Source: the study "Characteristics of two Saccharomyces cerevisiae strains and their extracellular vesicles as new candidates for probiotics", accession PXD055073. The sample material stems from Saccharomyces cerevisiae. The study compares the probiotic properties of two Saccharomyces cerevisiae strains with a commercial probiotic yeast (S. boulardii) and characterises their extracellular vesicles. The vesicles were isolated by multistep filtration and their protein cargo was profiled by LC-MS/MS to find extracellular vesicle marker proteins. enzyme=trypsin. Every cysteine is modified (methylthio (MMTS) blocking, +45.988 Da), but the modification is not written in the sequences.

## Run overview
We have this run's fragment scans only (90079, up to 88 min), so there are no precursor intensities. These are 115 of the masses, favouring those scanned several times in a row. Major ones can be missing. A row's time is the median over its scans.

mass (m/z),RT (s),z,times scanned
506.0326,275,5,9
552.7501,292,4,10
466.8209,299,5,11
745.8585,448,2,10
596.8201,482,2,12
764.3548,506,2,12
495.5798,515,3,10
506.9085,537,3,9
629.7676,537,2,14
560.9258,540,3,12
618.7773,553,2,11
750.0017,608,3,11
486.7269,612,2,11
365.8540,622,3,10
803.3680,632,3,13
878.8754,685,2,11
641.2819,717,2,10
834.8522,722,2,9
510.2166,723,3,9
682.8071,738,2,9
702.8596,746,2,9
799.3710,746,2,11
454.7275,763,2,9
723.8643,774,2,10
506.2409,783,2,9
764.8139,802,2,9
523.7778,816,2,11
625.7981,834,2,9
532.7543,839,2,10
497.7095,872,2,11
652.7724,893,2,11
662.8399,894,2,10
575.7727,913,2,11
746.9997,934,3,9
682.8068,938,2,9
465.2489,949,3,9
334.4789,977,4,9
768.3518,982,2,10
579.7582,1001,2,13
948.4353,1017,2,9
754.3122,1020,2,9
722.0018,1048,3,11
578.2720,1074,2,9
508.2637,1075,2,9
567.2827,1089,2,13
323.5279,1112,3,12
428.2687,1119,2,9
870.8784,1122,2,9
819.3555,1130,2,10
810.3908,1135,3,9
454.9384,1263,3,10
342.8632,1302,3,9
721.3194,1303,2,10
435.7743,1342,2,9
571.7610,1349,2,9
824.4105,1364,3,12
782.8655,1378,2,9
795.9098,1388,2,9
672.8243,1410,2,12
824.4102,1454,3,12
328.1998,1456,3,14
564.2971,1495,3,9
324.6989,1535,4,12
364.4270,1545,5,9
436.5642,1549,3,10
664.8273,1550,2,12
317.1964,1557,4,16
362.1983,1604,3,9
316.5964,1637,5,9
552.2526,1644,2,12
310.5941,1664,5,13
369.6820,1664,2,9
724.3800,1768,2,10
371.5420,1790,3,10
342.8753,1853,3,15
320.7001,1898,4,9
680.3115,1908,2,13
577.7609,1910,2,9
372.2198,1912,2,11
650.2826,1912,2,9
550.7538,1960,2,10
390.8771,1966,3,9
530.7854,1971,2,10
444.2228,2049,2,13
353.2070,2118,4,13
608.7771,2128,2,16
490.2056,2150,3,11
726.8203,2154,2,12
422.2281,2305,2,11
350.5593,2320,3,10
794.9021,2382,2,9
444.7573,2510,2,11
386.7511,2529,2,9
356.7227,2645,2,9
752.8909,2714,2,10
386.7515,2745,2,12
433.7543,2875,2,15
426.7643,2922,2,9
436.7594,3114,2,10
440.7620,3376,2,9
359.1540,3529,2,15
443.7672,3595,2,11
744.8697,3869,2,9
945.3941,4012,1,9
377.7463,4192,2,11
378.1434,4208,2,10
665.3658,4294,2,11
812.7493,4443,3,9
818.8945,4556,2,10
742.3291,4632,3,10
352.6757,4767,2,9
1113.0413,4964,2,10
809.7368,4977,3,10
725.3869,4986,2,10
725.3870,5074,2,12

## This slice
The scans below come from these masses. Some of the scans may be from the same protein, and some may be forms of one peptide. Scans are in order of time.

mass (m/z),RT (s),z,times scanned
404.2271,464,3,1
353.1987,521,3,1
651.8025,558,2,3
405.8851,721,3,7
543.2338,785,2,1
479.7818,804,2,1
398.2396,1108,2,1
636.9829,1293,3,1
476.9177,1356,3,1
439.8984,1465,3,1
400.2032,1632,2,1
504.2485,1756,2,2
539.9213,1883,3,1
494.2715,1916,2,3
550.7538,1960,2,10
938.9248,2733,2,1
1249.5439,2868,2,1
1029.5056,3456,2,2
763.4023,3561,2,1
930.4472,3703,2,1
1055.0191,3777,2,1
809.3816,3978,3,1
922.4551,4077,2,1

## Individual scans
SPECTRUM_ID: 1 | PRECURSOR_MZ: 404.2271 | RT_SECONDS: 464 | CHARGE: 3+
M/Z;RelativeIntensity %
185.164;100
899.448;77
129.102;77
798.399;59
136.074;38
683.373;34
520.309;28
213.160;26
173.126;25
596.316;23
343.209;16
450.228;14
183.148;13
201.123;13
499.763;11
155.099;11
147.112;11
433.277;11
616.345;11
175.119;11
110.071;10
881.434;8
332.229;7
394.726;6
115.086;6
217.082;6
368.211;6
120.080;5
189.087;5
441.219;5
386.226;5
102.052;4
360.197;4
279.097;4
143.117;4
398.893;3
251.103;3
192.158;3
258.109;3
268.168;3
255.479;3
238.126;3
Assignments:
| m/z | ion |
|---|---|
| 147.112 | y1 +K |
| 332.229 | y3 +GK |
| 433.277 | y4 +T |
| 520.309 | y5 +S |
| 683.373 | y6 +Y |
| 798.399 | y7 +D |
| 899.448 | y8 +T |
| 450.228 | y8(2+) |
| 499.763 | y9(2+) +V |
| 213.160 | b2 +VI |
| 129.102 | y1-H2O |
| 881.434 | y8-H2O |
| 441.219 | y8-H2O(2+) |
| 185.164 | a2 |
| 189.087 | int. ST |
| 201.123 | int. VT |
| 217.082 | int. TD |
| 251.103 | int. YS |
| 279.097 | int. DY |
| 136.074 | imm(Y) |
Proposed peptide: VIVTDYSTGKK, probability 99%
Source protein: Congo red hypersensitive protein 1 (CRH1, P53301)

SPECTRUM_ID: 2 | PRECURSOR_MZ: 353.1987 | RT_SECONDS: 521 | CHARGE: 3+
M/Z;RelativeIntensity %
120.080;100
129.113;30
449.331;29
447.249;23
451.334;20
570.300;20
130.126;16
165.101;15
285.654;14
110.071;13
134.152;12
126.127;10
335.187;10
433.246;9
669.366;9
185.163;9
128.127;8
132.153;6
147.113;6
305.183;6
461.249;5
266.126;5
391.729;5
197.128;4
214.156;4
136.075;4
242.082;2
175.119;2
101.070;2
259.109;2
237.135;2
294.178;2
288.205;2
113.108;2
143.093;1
Assignments:
| m/z | ion |
|---|---|
| 147.113 | y1 +K |
| 305.183 | y3 +GT |
| 433.246 | y4 +Q |
| 570.300 | y5 +H |
| 285.654 | y5(2+) |
| 669.366 | y6 +V |
| 335.187 | y6(2+) |
| 391.729 | y7(2+) +L |
| 447.249 | y8-NH3(2+) |
| 259.109 | b2-NH3 |
| 237.135 | int. VH |
| 266.126 | int. HQ |
| 101.070 | imm(Q) |
| 110.071 | imm(H) |
| 120.080 | imm(F) |
Proposed peptide: FQLVHQGTK, probability 99%
Source protein: Glucose-6-phosphate isomerase (PGI1, P12709)

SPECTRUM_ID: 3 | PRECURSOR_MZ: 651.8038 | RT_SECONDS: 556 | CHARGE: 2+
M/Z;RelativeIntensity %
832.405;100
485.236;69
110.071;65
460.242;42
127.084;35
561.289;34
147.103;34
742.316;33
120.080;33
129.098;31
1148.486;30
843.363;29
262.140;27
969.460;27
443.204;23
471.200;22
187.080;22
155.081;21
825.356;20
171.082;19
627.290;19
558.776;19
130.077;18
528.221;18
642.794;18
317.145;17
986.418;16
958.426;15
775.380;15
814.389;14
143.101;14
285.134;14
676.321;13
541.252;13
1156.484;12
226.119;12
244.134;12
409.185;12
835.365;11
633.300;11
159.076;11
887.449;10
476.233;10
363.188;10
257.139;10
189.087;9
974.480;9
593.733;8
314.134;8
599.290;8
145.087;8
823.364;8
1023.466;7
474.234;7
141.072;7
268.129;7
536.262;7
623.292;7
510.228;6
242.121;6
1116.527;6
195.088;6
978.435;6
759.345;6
Assignments:
| m/z | ion |
|---|---|
| 262.140 | y2 +DK |
| 363.188 | y3 +T |
| 460.242 | y4 +P |
| 561.289 | y5 +T |
| 676.321 | y6 +D |
| 775.380 | y7 +V |
| 832.405 | y8 +G |
| 969.460 | y9 +H |
| 485.236 | y9(2+) |
| 1116.527 | y10 +F |
| 558.776 | y10(2+) |
| 623.292 | y11(2+) +E |
| 471.200 | b4 |
| 528.221 | b5 +G |
| 627.290 | b6 +V |
| 742.316 | b7 +D |
| 843.363 | b8 +T |
| 1156.484 | b11 +PTD |
| 814.389 | y8-H2O |
| 476.233 | y9-H2O(2+) |
| 825.356 | b8-H2O |
| 159.076 | a2 |
| 443.204 | a4 |
| 599.290 | a6 |
| 642.794 | prec-H2O(2+) |
| 195.088 | int. HG |
| 257.139 | int. FH-CO |
| 285.134 | int. FH |
| 314.134 | int. DTP |
| 409.185 | int. HGVD |
| 110.071 | imm(H) |
| 120.080 | imm(F) |
Proposed peptide: GEFHGVDTPTDK, probability 99%
Source protein: Congo red hypersensitive protein 1 (CRH1, P53301)

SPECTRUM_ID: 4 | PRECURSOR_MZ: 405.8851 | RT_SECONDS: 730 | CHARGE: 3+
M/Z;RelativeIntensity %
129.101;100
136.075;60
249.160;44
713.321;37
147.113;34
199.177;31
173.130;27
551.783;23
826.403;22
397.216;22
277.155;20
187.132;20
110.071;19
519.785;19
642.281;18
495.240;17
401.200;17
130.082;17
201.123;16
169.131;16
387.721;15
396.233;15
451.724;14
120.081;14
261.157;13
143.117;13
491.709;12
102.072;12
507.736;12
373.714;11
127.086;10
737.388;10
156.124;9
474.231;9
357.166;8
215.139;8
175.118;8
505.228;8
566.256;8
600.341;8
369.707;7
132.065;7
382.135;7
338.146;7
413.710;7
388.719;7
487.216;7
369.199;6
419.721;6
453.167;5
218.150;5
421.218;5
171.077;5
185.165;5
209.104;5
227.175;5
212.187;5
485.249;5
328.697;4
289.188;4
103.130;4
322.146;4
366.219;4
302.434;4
Assignments:
| m/z | ion |
|---|---|
| 147.113 | y1 +K |
| 261.157 | y2 +N |
| 505.228 | y4 +ED |
| 642.281 | y5 +H |
| 713.321 | y6 +A |
| 357.166 | y6(2+) |
| 826.403 | y7 +L |
| 413.710 | y7(2+) |
| 495.240 | y8(2+) +Y |
| 551.783 | y9(2+) +I |
| 227.175 | b2 +II |
| 129.101 | y1-H2O |
| 487.216 | y4-H2O |
| 199.177 | a2 |
| 338.146 | int. AHE |
| 382.135 | int. HED |
| 485.249 | int. YLAH |
| 110.071 | imm(H) |
| 136.075 | imm(Y) |
Proposed peptide: IIYLAHEDNK, probability 99%
Source protein: Probable proteasome subunit alpha type-7 (PRE10, P21242)

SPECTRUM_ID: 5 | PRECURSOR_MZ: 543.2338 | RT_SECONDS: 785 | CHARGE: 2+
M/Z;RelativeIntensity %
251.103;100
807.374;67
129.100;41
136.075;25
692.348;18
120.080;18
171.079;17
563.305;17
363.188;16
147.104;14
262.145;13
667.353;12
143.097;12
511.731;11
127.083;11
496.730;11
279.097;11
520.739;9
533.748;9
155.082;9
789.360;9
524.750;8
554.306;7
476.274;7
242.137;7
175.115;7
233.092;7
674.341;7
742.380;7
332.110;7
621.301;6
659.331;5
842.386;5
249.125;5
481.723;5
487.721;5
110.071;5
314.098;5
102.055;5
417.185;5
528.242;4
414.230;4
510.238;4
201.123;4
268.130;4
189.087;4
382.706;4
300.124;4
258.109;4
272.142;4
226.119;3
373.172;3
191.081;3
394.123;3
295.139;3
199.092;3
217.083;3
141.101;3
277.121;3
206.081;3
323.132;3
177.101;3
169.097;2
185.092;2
Assignments:
| m/z | ion |
|---|---|
| 262.145 | y2 +DK |
| 363.188 | y3 +T |
| 476.274 | y4 +L |
| 563.305 | y5 +S |
| 692.348 | y6 +E |
| 807.374 | y7 +D |
| 279.097 | b2 +DY |
| 394.123 | b3 +D |
| 674.341 | y6-H2O |
| 789.360 | y7-H2O |
| 251.103 | a2 |
| 189.087 | int. ES-CO |
| 201.123 | int. SL |
| 217.083 | int. ES |
| 314.098 | int. DES-H2O |
| 332.110 | int. DES |
| 102.055 | imm(E) |
| 136.075 | imm(Y) |
Proposed peptide: DYDESLTDK, probability 99%
Source protein: Hydroxymethylglutaryl-CoA synthase (ERG13, P54839)

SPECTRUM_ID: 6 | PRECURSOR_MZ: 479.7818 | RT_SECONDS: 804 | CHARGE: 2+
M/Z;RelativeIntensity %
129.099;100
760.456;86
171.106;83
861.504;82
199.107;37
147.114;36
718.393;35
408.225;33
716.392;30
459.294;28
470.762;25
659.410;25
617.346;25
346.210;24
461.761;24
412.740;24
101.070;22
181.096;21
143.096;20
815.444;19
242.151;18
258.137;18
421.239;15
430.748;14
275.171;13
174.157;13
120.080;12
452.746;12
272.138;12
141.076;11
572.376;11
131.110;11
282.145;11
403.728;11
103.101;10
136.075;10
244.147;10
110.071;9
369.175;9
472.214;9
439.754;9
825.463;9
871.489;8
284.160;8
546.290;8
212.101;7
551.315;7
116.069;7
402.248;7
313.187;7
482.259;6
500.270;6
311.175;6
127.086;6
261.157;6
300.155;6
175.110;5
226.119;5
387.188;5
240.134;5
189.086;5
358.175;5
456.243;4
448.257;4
Assignments:
| m/z | ion |
|---|---|
| 147.114 | y1 +K |
| 275.171 | y2 +Q |
| 346.210 | y3 +A |
| 459.294 | y4 +L |
| 572.376 | y5 +I |
| 659.410 | y6 +S |
| 760.456 | y7 +T |
| 861.504 | y8 +T |
| 199.107 | b2 +PT |
| 300.155 | b3 +T |
| 387.188 | b4 +S |
| 500.270 | b5 +I |
| 181.096 | b2-H2O |
| 282.145 | b3-H2O |
| 369.175 | b4-H2O |
| 482.259 | b5-H2O |
| 313.187 | int. LAQ |
| 101.070 | imm(Q) |
Proposed peptide: PTTSILAQK, probability 99%
Source protein: Glucose-6-phosphate isomerase (PGI1, P12709)

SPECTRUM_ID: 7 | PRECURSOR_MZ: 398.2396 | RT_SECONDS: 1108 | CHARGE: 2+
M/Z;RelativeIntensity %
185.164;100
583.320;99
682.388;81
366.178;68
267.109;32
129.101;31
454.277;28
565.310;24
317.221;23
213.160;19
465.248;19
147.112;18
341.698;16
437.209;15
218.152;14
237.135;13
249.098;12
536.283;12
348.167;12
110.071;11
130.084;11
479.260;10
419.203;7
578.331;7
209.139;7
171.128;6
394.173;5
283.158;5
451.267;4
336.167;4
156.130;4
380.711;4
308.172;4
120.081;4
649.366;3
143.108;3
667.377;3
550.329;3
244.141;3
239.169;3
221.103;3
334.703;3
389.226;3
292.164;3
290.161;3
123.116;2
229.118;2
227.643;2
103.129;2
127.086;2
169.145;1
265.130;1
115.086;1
Assignments:
| m/z | ion |
|---|---|
| 147.112 | y1 +K |
| 218.152 | y2 +A |
| 317.221 | y3 +V |
| 454.277 | y4 +H |
| 227.643 | y4(2+) |
| 583.320 | y5 +E |
| 292.164 | y5(2+) |
| 682.388 | y6 +V |
| 341.698 | y6(2+) |
| 213.160 | b2 +LV |
| 479.260 | b4 +EH |
| 578.331 | b5 +V |
| 649.366 | b6 +A |
| 129.101 | y1-H2O |
| 130.084 | y1-NH3 |
| 565.310 | y5-H2O |
| 283.158 | y5-H2O(2+) |
| 185.164 | a2 |
| 451.267 | a4 |
| 209.139 | int. HV-CO |
| 229.118 | int. VE |
| 237.135 | int. HV |
| 249.098 | int. EH-H2O |
| 267.109 | int. EH |
| 308.172 | int. HVA |
| 348.167 | int. VEH-H2O |
| 366.178 | int. VEH |
| 465.248 | int. VEHV |
| 110.071 | imm(H) |
Proposed peptide: LVEHVAK, probability 75%

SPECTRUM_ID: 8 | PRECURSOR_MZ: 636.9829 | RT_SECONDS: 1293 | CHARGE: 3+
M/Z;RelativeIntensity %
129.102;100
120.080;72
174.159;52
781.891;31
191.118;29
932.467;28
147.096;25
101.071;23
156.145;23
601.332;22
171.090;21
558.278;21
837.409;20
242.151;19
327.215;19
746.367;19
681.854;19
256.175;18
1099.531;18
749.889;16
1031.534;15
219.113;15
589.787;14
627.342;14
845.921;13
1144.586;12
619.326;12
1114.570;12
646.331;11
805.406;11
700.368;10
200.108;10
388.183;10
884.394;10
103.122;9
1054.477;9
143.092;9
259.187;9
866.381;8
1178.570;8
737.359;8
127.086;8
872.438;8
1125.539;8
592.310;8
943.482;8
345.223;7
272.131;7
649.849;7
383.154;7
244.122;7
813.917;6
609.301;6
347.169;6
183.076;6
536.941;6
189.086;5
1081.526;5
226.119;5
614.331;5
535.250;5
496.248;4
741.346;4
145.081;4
Assignments:
| m/z | ion |
|---|---|
| 932.467 | y8 |
| 1031.534 | y9 +V |
| 1178.570 | y10 +M[+15.9949] |
| 589.787 | y10(2+) |
| 646.331 | y11(2+) +L |
| 681.854 | y12(2+) +A |
| 746.367 | y13(2+) +E |
| 781.891 | y14(2+) +A |
| 845.921 | y15(2+) +Q |
| 219.113 | b2 +FA |
| 347.169 | b3 +Q |
| 129.102 | y1-H2O |
| 1114.570 | y10-CH4SO |
| 614.331 | y11-CH4SO(2+) |
| 649.849 | y12-CH4SO(2+) |
| 737.359 | y13-H2O(2+) |
| 749.889 | y14-CH4SO(2+) |
| 813.917 | y15-CH4SO(2+) |
| 837.409 | y15-NH3(2+) |
| 872.438 | y16-H2O(2+) |
| 1144.586 | b11-H2O |
| 191.118 | a2 |
| 101.071 | imm(Q) |
| 120.080 | imm(F) |
Proposed peptide: FAQAEALM[+15.9949]VGKDEEQVK, probability 99%
Source protein: Glucose-6-phosphate isomerase (PGI1, P12709)

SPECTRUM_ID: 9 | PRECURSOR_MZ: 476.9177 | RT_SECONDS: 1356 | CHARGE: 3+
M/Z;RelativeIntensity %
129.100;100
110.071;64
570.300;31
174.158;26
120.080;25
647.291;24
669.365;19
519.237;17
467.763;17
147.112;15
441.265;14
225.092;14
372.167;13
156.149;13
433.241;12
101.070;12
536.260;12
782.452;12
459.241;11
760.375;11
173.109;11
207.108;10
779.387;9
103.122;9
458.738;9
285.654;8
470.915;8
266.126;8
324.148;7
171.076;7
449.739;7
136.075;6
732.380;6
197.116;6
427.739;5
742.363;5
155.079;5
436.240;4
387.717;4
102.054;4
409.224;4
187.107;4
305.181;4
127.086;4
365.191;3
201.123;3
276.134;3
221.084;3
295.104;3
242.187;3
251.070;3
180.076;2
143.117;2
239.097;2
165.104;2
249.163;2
Against scan 2, the neutral mass is about 371.16 Da heavier. Recurring here: that scan's y1, y3, y4, y5, y5(2+) and y6.
Assignments:
| m/z | ion |
|---|---|
| 147.112 | y1 +K |
| 305.181 | y3 +GT |
| 433.241 | y4 +Q |
| 570.300 | y5 +H |
| 285.654 | y5(2+) |
| 669.365 | y6 +V |
| 782.452 | y7 +L |
| 372.167 | b3 +HSF |
| 519.237 | b4 +F |
| 647.291 | b5 +Q |
| 324.148 | b5(2+) |
| 760.375 | b6 +L |
| 742.363 | b6-H2O |
| 732.380 | a6 |
| 470.915 | prec-H2O(3+) |
| 266.126 | int. HQ |
| 276.134 | int. FQ |
| 365.191 | int. VHQ |
| 101.070 | imm(Q) |
| 110.071 | imm(H) |
| 120.080 | imm(F) |
Proposed peptide: HSFFQLVHQGTK, probability 99%
Source protein: Glucose-6-phosphate isomerase (PGI1, P12709)

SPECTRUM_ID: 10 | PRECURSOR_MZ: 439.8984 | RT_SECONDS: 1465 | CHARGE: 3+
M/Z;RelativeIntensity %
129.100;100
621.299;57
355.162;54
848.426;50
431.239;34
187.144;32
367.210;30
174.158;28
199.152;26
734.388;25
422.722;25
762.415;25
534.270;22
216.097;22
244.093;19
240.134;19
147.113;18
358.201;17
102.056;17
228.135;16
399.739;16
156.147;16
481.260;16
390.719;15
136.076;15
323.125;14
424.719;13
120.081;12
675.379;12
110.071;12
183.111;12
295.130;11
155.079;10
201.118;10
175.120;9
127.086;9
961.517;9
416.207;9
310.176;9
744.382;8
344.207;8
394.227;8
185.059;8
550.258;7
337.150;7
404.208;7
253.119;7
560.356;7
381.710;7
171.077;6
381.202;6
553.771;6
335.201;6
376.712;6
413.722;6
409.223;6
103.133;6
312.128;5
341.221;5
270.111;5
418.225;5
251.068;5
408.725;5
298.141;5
Assignments:
| m/z | ion |
|---|---|
| 147.113 | y1 +K |
| 310.176 | y2 +Y |
| 534.270 | y4 +SH |
| 621.299 | y5 +S |
| 734.388 | y6 +L |
| 848.426 | y7 +N |
| 424.719 | y7(2+) |
| 961.517 | y8 +I |
| 481.260 | y8(2+) |
| 244.093 | b2 +NE |
| 416.207 | y7-NH3(2+) |
| 216.097 | a2 |
| 341.221 | int. LIN |
| 102.056 | imm(E) |
| 110.071 | imm(H) |
| 136.076 | imm(Y) |
Proposed peptide: NELINLSSHYK, probability 99%
Source protein: Saccharolysin (PRD1, P25375)

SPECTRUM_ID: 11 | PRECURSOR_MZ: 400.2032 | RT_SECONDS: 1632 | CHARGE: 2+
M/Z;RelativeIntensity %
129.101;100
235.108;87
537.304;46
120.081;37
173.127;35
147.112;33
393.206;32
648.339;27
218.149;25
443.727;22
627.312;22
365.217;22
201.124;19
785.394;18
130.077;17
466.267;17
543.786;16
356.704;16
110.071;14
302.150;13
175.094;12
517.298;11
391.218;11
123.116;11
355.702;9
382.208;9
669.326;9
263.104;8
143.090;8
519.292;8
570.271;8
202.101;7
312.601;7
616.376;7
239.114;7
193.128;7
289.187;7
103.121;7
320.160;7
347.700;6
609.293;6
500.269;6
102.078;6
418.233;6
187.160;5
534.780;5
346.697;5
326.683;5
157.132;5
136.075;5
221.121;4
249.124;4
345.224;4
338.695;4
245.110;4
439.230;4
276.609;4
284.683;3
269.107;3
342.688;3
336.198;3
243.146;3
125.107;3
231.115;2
Assignments:
| m/z | ion |
|---|---|
| 147.112 | y1 +K |
| 218.149 | y2 +A |
| 365.217 | y3 +F |
| 466.267 | y4 +T |
| 537.304 | y5 +A |
| 342.688 | y6(2+) +F |
| 263.104 | b2 +DF |
| 129.101 | y1-H2O |
| 201.124 | y2-NH3 |
| 519.292 | y5-H2O |
| 235.108 | a2 |
| 302.150 | int. FAT-H2O |
| 320.160 | int. FAT |
| 120.081 | imm(F) |
Proposed peptide: DFATFAK, probability 99%
Source protein: Diphosphomevalonate decarboxylase (MVD1, P32377)

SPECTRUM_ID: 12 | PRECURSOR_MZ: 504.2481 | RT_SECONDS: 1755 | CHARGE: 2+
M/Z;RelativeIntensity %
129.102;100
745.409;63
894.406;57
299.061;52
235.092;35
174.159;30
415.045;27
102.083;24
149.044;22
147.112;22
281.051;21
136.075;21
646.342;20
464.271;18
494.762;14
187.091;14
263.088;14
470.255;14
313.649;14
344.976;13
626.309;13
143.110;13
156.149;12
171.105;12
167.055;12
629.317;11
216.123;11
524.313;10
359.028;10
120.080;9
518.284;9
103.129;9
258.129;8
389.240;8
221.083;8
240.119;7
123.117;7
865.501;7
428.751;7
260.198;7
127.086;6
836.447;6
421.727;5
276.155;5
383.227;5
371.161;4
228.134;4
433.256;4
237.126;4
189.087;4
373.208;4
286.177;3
Assignments:
| m/z | ion |
|---|---|
| 147.112 | y1 +K |
| 276.155 | y2 +E |
| 389.240 | y3 +L |
| 518.284 | y4 +E |
| 646.342 | y5 +Q |
| 745.409 | y6 +V |
| 373.208 | y6(2+) |
| 894.406 | y7 +C |
| 263.088 | b2 +LC |
| 129.102 | y1-H2O |
| 629.317 | y5-NH3 |
| 235.092 | a2 |
Proposed peptide: LCVQELEK, probability 99%
Source protein: Proteasome subunit beta type-4 (PRE1, P22141)

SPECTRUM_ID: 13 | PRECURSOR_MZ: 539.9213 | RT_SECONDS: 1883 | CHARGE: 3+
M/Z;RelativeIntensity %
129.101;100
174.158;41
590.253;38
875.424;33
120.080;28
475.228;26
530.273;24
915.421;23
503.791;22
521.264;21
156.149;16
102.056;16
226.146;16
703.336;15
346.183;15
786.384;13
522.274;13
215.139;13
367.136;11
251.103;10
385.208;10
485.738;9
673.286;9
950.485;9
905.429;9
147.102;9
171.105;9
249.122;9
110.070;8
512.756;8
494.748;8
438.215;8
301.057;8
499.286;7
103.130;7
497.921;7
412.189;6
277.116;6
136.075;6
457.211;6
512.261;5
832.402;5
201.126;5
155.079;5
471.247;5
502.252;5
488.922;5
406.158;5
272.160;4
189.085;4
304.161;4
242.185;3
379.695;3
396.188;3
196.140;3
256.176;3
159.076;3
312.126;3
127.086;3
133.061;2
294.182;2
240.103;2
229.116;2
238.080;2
Assignments:
| m/z | ion |
|---|---|
| 346.183 | y3 +GNR |
| 475.228 | y4 +E |
| 590.253 | y5 +D |
| 703.336 | y6 +L |
| 786.384 | b7 |
| 915.421 | b8 +E |
| 457.211 | y4-H2O |
| 251.103 | a2 |
| 471.247 | int. LELD |
| 102.056 | imm(E) |
| 110.070 | imm(H) |
| 136.075 | imm(Y) |
Proposed peptide: DYIHSGLELDEGNR, probability 90%
Source protein: Saccharolysin (PRD1, P25375)

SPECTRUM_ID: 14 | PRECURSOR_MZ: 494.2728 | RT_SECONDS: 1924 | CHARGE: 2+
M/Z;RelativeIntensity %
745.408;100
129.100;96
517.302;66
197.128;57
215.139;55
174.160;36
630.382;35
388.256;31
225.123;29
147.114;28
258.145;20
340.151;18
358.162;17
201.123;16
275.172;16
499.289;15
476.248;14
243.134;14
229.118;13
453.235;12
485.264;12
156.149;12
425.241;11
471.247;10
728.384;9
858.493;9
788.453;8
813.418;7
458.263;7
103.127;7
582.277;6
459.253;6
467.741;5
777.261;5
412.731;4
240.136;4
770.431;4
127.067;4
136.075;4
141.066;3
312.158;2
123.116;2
Assignments:
| m/z | ion |
|---|---|
| 147.114 | y1 +K |
| 275.172 | y2 +Q |
| 388.256 | y3 +L |
| 517.302 | y4 +E |
| 630.382 | y5 +L |
| 745.408 | y6 +D |
| 858.493 | y7 +L |
| 243.134 | b2 +EL |
| 358.162 | b3 +D |
| 471.247 | b4 +L |
| 258.145 | y2-NH3 |
| 499.289 | y4-H2O |
| 728.384 | y6-NH3 |
| 225.123 | b2-H2O |
| 340.151 | b3-H2O |
| 453.235 | b4-H2O |
| 582.277 | b5-H2O |
| 215.139 | a2 |
| 485.264 | prec-H2O(2+) |
| 201.123 | int. LD-CO |
| 229.118 | int. LD |
Proposed peptide: ELDLELQK, probability 99%
Source protein: Diphosphomevalonate decarboxylase (MVD1, P32377)

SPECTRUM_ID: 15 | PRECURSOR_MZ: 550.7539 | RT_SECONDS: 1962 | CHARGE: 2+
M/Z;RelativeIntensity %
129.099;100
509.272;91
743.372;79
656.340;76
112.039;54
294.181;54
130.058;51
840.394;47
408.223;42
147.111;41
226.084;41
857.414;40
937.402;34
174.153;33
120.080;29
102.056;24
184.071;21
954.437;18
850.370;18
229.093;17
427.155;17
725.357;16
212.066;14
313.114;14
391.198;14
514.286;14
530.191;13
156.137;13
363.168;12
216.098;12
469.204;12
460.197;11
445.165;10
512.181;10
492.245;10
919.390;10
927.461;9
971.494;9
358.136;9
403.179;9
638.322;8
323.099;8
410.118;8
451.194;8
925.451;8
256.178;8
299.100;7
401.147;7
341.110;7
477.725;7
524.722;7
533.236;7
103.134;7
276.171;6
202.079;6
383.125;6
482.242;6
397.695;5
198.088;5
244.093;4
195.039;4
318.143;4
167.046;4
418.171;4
Assignments:
| m/z | ion |
|---|---|
| 147.111 | y1 +K |
| 294.181 | y2 +F |
| 408.223 | y3 +N |
| 509.272 | y4 +T |
| 656.340 | y5 +F |
| 743.372 | y6 +S |
| 857.414 | y7 +N |
| 244.093 | b2 +[+42.0106]-SN |
| 358.136 | b3 +N |
| 445.165 | b4 +S |
| 276.171 | y2-H2O |
| 391.198 | y3-NH3 |
| 492.245 | y4-NH3 |
| 725.357 | y6-H2O |
| 840.394 | y7-NH3 |
| 954.437 | y8-NH3 |
| 226.084 | b2-H2O |
| 341.110 | b3-NH3 |
| 427.155 | b4-H2O |
| 102.056 | a1 |
| 216.098 | a2 |
| 229.093 | int. NN |
| 363.168 | int. FTN |
| 120.080 | imm(F) |
Proposed peptide: [+42.0106]-SNNSFTNFK, probability 99%
Source protein: Glucose-6-phosphate isomerase (PGI1, P12709)

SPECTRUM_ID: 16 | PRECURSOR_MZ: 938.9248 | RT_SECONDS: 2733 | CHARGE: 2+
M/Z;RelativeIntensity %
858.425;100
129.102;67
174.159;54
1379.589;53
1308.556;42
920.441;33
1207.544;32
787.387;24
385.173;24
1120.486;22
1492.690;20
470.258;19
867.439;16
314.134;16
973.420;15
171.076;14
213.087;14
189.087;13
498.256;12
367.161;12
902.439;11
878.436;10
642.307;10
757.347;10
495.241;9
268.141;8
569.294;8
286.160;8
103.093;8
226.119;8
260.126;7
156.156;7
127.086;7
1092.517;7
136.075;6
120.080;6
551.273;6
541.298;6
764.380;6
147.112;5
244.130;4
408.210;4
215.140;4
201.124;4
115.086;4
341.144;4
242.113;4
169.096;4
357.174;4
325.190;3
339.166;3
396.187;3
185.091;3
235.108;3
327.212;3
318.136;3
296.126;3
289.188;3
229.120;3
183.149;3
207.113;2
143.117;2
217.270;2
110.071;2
Assignments:
| m/z | ion |
|---|---|
| 147.112 | y1 +K |
| 408.210 | y4 +SSS |
| 495.241 | y5 +S |
| 642.307 | y6 +F |
| 757.347 | y7 +D |
| 973.420 | y9 +SE |
| 1120.486 | y10 +F |
| 1308.556 | y12 +TS |
| 1379.589 | y13 +A |
| 1492.690 | y14 +L |
| 213.087 | b2 +PD |
| 314.134 | b3 +T |
| 385.173 | b4 +A |
| 498.256 | b5 +L |
| 569.294 | b6 +A |
| 129.102 | y1-H2O |
| 296.126 | b3-H2O |
| 367.161 | b4-H2O |
| 551.273 | b6-H2O |
| 185.091 | a2 |
| 357.174 | a4 |
| 470.258 | a5 |
| 541.298 | a6 |
| 242.113 | int. ATS-H2O |
| 260.126 | int. ATS |
| 120.080 | imm(F) |
Proposed peptide: PDTALATSFSEDFSSSSK, probability 99%
Source protein: Congo red hypersensitive protein 1 (CRH1, P53301)

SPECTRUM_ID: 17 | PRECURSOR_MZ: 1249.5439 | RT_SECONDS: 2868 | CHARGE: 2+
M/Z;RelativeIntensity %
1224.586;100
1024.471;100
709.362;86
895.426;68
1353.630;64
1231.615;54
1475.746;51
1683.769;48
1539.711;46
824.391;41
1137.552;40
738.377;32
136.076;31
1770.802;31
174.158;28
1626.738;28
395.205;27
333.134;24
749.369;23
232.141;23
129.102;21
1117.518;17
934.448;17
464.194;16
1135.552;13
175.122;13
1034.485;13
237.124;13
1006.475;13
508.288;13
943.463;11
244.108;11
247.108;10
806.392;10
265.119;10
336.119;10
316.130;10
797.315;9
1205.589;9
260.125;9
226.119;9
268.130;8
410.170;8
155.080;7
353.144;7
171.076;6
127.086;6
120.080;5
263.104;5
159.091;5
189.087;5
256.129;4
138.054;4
Assignments:
| m/z | ion |
|---|---|
| 175.122 | y1 +R |
| 232.141 | y2 +G |
| 395.205 | y3 +Y |
| 508.288 | y4 +I |
| 709.362 | y7 +GGS |
| 824.391 | y8 +D |
| 895.426 | y9 +A |
| 1024.471 | y10 +E |
| 1137.552 | y11 +I |
| 1224.586 | y12 +S |
| 1353.630 | y13 +E |
| 1539.711 | y14 +W |
| 1626.738 | y15 +S |
| 1683.769 | y16 +G |
| 1770.802 | y17 +S |
| 265.119 | b2 +YT |
| 247.108 | b2-H2O |
| 410.170 | b3-H2O |
| 797.315 | b7-H2O |
| 237.124 | a2 |
| 316.130 | int. WE |
| 336.119 | int. YGD |
| 136.076 | imm(Y) |
| 159.091 | imm(W) |
Proposed peptide: YTYGDQSGSWESIEADGGSIYGR, probability 99%
Source protein: Congo red hypersensitive protein 1 (CRH1, P53301)

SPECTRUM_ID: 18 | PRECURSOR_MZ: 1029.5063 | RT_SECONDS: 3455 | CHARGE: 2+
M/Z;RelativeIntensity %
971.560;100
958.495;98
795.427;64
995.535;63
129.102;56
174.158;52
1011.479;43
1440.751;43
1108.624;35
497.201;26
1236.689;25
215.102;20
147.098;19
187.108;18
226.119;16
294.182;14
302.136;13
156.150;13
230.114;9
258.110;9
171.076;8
Assignments:
| m/z | ion |
|---|---|
| 294.182 | y2 +FK |
| 795.427 | y7 |
| 995.535 | y9 +TV |
| 1108.624 | y10 +L |
| 1236.689 | y11 +Q |
| 1440.751 | y13 +GM[+15.9949] |
| 215.102 | b2 +DV |
| 302.136 | b3 +S |
| 129.102 | y1-H2O |
| 187.108 | a2 |
Proposed peptide: DVSSTQGM[+15.9949]QLTVATSELFK, probability 90%
Source protein: Diphosphomevalonate decarboxylase (MVD1, P32377)

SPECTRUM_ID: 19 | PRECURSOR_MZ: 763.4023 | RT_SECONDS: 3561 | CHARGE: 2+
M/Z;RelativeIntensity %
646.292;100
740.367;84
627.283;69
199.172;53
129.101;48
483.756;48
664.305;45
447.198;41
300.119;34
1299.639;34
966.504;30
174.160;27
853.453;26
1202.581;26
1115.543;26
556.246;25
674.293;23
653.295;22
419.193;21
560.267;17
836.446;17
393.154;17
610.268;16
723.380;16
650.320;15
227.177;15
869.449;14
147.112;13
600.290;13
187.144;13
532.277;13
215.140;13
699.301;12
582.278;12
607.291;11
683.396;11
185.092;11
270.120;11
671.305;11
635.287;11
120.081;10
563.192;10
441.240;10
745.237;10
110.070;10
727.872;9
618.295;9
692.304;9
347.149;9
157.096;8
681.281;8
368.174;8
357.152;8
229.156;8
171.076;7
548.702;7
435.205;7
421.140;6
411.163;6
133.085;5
Assignments:
| m/z | ion |
|---|---|
| 270.120 | y2 +HN |
| 357.152 | y3 +S |
| 556.246 | y5 +AQ |
| 627.283 | y6 +A |
| 740.367 | y7 +L |
| 853.453 | y8 +I |
| 1115.543 | y10 +DF |
| 1202.581 | y11 +S |
| 1299.639 | y12 +P |
| 650.320 | y12(2+) |
| 227.177 | b2 +LI |
| 300.119 | int. PSD |
| 560.267 | int. PSDFI |
| 110.070 | imm(H) |
| 120.081 | imm(F) |
Proposed peptide: LIPSDFILAAQSHN, probability 99%
Source protein: Glucose-6-phosphate isomerase (PGI1, P12709)

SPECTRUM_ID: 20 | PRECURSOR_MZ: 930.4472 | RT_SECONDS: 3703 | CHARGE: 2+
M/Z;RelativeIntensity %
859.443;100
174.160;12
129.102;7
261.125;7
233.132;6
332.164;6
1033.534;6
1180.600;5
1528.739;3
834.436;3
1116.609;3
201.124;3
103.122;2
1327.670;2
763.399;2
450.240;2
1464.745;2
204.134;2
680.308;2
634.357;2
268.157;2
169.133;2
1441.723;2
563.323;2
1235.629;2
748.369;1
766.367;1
Assignments:
| m/z | ion |
|---|---|
| 204.134 | y2 +GK |
| 450.240 | y4 +M[+15.9949]V |
| 563.323 | y5 +L |
| 634.357 | y6 +A |
| 763.399 | y7 +E |
| 834.436 | y8 +A |
| 1033.534 | y10 +AQ |
| 1180.600 | y11 +F |
| 1327.670 | y12 +F |
| 1441.723 | y13 +N |
| 1528.739 | y14 +S |
| 261.125 | b2 +M[+15.9949]L |
| 332.164 | b3 +A |
| 680.308 | b6 +SNF |
| 129.102 | y1-H2O |
| 1116.609 | y11-CH4SO |
| 1464.745 | y14-CH4SO |
| 233.132 | a2 |
Proposed peptide: M[+15.9949]LASNFFAQAEALM[+15.9949]VGK, probability 90%
Source protein: Glucose-6-phosphate isomerase (PGI1, P12709)

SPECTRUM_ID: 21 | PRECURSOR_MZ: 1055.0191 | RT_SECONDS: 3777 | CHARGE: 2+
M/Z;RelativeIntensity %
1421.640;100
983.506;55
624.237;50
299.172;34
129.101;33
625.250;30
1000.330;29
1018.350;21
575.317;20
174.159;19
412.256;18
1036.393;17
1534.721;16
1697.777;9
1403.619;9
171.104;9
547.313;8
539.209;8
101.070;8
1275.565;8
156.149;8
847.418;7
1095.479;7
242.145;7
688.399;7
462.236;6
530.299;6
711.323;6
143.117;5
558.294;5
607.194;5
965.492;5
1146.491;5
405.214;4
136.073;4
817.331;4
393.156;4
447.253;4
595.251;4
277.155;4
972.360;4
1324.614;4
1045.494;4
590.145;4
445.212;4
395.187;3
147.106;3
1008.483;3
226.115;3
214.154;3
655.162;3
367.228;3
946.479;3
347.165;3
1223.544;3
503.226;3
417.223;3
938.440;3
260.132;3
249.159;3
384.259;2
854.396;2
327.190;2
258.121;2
Assignments:
| m/z | ion |
|---|---|
| 847.418 | y7 |
| 946.479 | y8 +V |
| 1095.479 | y9 +C |
| 1223.544 | y10 +Q |
| 1421.640 | y12 +PT |
| 711.323 | y12(2+) |
| 1534.721 | y13 +I |
| 1697.777 | y14 +Y |
| 299.172 | b3 +GIQ |
| 412.256 | b4 +I |
| 575.317 | b5 +Y |
| 688.399 | b6 +I |
| 129.101 | y1-H2O |
| 1403.619 | y12-H2O |
| 558.294 | b5-NH3 |
| 143.117 | a2 |
| 384.259 | a4 |
| 405.214 | int. QIY |
| 101.070 | imm(Q) |
| 136.073 | imm(Y) |
Proposed peptide: GIQIYIPTQCVNQSELEK, probability 99%
Source protein: Hydroxymethylglutaryl-CoA synthase (ERG13, P54839)

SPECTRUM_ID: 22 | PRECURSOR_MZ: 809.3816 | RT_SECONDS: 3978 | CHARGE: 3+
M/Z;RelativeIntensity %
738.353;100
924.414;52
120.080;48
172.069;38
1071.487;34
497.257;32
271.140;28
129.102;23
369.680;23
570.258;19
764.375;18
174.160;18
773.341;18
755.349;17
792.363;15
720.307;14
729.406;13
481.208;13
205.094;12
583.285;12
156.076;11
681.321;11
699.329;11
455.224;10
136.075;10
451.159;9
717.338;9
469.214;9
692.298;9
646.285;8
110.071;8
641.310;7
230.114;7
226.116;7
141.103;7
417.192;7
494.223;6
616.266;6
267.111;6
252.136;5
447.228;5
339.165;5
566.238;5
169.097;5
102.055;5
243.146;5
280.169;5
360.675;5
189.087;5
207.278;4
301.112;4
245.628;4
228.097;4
Assignments:
| m/z | ion |
|---|---|
| 156.076 | y1 +H |
| 469.214 | y4 +NAQ |
| 570.258 | y5 +T |
| 738.353 | y7 +PA |
| 369.680 | y7(2+) |
| 924.414 | y9 +GE |
| 1071.487 | y10 +F |
| 172.069 | b2 +GN |
| 271.140 | b3 +V |
| 267.111 | y2-NH3 |
| 360.675 | y7-H2O(2+) |
| 616.266 | b6-H2O |
| 243.146 | a3 |
| 141.103 | int. PA-CO |
| 169.097 | int. PA |
| 189.087 | int. ST |
| 455.224 | int. PATNA |
| 583.285 | int. PATNAQ |
| 102.055 | imm(E) |
| 110.071 | imm(H) |
| 120.080 | imm(F) |
| 136.075 | imm(Y) |
Proposed peptide: GNVFTDYSTGSILFGEPATNAQH, probability 90%
Source protein: Glucose-6-phosphate isomerase (PGI1, P12709)

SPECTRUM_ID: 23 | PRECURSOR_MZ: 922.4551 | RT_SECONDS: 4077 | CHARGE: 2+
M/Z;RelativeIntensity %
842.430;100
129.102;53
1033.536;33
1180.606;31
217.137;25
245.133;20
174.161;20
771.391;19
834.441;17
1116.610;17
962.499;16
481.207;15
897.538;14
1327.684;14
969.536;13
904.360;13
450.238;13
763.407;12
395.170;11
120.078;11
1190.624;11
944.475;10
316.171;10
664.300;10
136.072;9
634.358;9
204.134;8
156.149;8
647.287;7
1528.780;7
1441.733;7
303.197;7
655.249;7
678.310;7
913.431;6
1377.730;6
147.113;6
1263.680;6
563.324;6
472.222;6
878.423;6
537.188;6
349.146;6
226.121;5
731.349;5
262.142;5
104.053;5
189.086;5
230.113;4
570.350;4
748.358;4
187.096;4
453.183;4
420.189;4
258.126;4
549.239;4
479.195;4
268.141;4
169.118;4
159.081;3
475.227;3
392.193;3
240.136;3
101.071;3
Against scan 20, the neutral mass is about 15.98 Da lighter. Recurring here: that scan's y5, y6, y7, y8, y10, y11, y12 and y13. Shifted by that mass: that scan's b3 to 316.171.
Assignments:
| m/z | ion |
|---|---|
| 147.113 | y1 +K |
| 204.134 | y2 +G |
| 303.197 | y3 +V |
| 450.238 | y4 +M[+15.9949] |
| 563.324 | y5 +L |
| 634.358 | y6 +A |
| 763.407 | y7 +E |
| 834.441 | y8 +A |
| 962.499 | y9 +Q |
| 1033.536 | y10 +A |
| 1180.606 | y11 +F |
| 1327.684 | y12 +F |
| 1441.733 | y13 +N |
| 245.133 | b2 +ML |
| 316.171 | b3 +A |
| 129.102 | y1-H2O |
| 944.475 | y9-H2O |
| 969.536 | y10-CH4SO |
| 1116.610 | y11-CH4SO |
| 1263.680 | y12-CH4SO |
| 647.287 | b6-NH3 |
| 217.137 | a2 |
| 420.189 | int. ASNF |
| 101.071 | imm(Q) |
| 104.053 | imm(M) |
| 120.078 | imm(F) |
Proposed peptide: MLASNFFAQAEALM[+15.9949]VGK, probability 99%
Source protein: Glucose-6-phosphate isomerase (PGI1, P12709)

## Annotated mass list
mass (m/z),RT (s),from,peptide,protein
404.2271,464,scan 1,VIVTDYSTGKK,CRH1
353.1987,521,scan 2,FQLVHQGTK,PGI1
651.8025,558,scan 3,GEFHGVDTPTDK,CRH1
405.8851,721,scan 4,IIYLAHEDNK,PRE10
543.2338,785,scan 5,DYDESLTDK,ERG13
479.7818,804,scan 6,PTTSILAQK,PGI1
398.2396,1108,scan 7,LVEHVAK (uncertain),-
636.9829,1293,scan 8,FAQAEALM[+15.9949]VGKDEEQVK,PGI1
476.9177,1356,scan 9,HSFFQLVHQGTK,PGI1
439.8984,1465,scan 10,NELINLSSHYK,PRD1
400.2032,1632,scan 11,DFATFAK,MVD1
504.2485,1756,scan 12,LCVQELEK,PRE1
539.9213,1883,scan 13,DYIHSGLELDEGNR,PRD1
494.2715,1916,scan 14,ELDLELQK,MVD1
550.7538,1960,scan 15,[+42.0106]-SNNSFTNFK,PGI1
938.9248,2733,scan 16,PDTALATSFSEDFSSSSK,CRH1
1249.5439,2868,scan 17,YTYGDQSGSWESIEADGGSIYGR,CRH1
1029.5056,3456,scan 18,DVSSTQGM[+15.9949]QLTVATSELFK,MVD1
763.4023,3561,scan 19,LIPSDFILAAQSHN,PGI1
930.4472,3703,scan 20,M[+15.9949]LASNFFAQAEALM[+15.9949]VGK,PGI1
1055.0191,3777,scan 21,GIQIYIPTQCVNQSELEK,ERG13
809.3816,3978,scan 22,GNVFTDYSTGSILFGEPATNAQH,PGI1
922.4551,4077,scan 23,MLASNFFAQAEALM[+15.9949]VGK,PGI1

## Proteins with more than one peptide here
- Scans 1, 3, 16 and 17: 4 peptides of Congo red hypersensitive protein 1 (CRH1, P53301). These scans cover residues 50-67, 163-174 and 252-285 of its 507 residues.
- Scans 2, 6, 8, 9, 15, 19, 20, 22 and 23: 8 peptides of Glucose-6-phosphate isomerase (PGI1, P12709). These scans cover residues 2-10, 376-423, 433-455 and 474-482 of its 554 residues.
- Scans 5 and 21: 2 peptides of Hydroxymethylglutaryl-CoA synthase (ERG13, P54839). These scans cover residues 53-70 and 333-341 of its 491 residues.
- Scans 10 and 13: 2 peptides of Saccharolysin (PRD1, P25375). These scans cover residues 165-178 and 545-555 of its 712 residues.
- Scans 11, 14 and 18: 3 peptides of Diphosphomevalonate decarboxylase (MVD1, P32377). These scans cover residues 205-223, 245-251 and 358-365 of its 396 residues.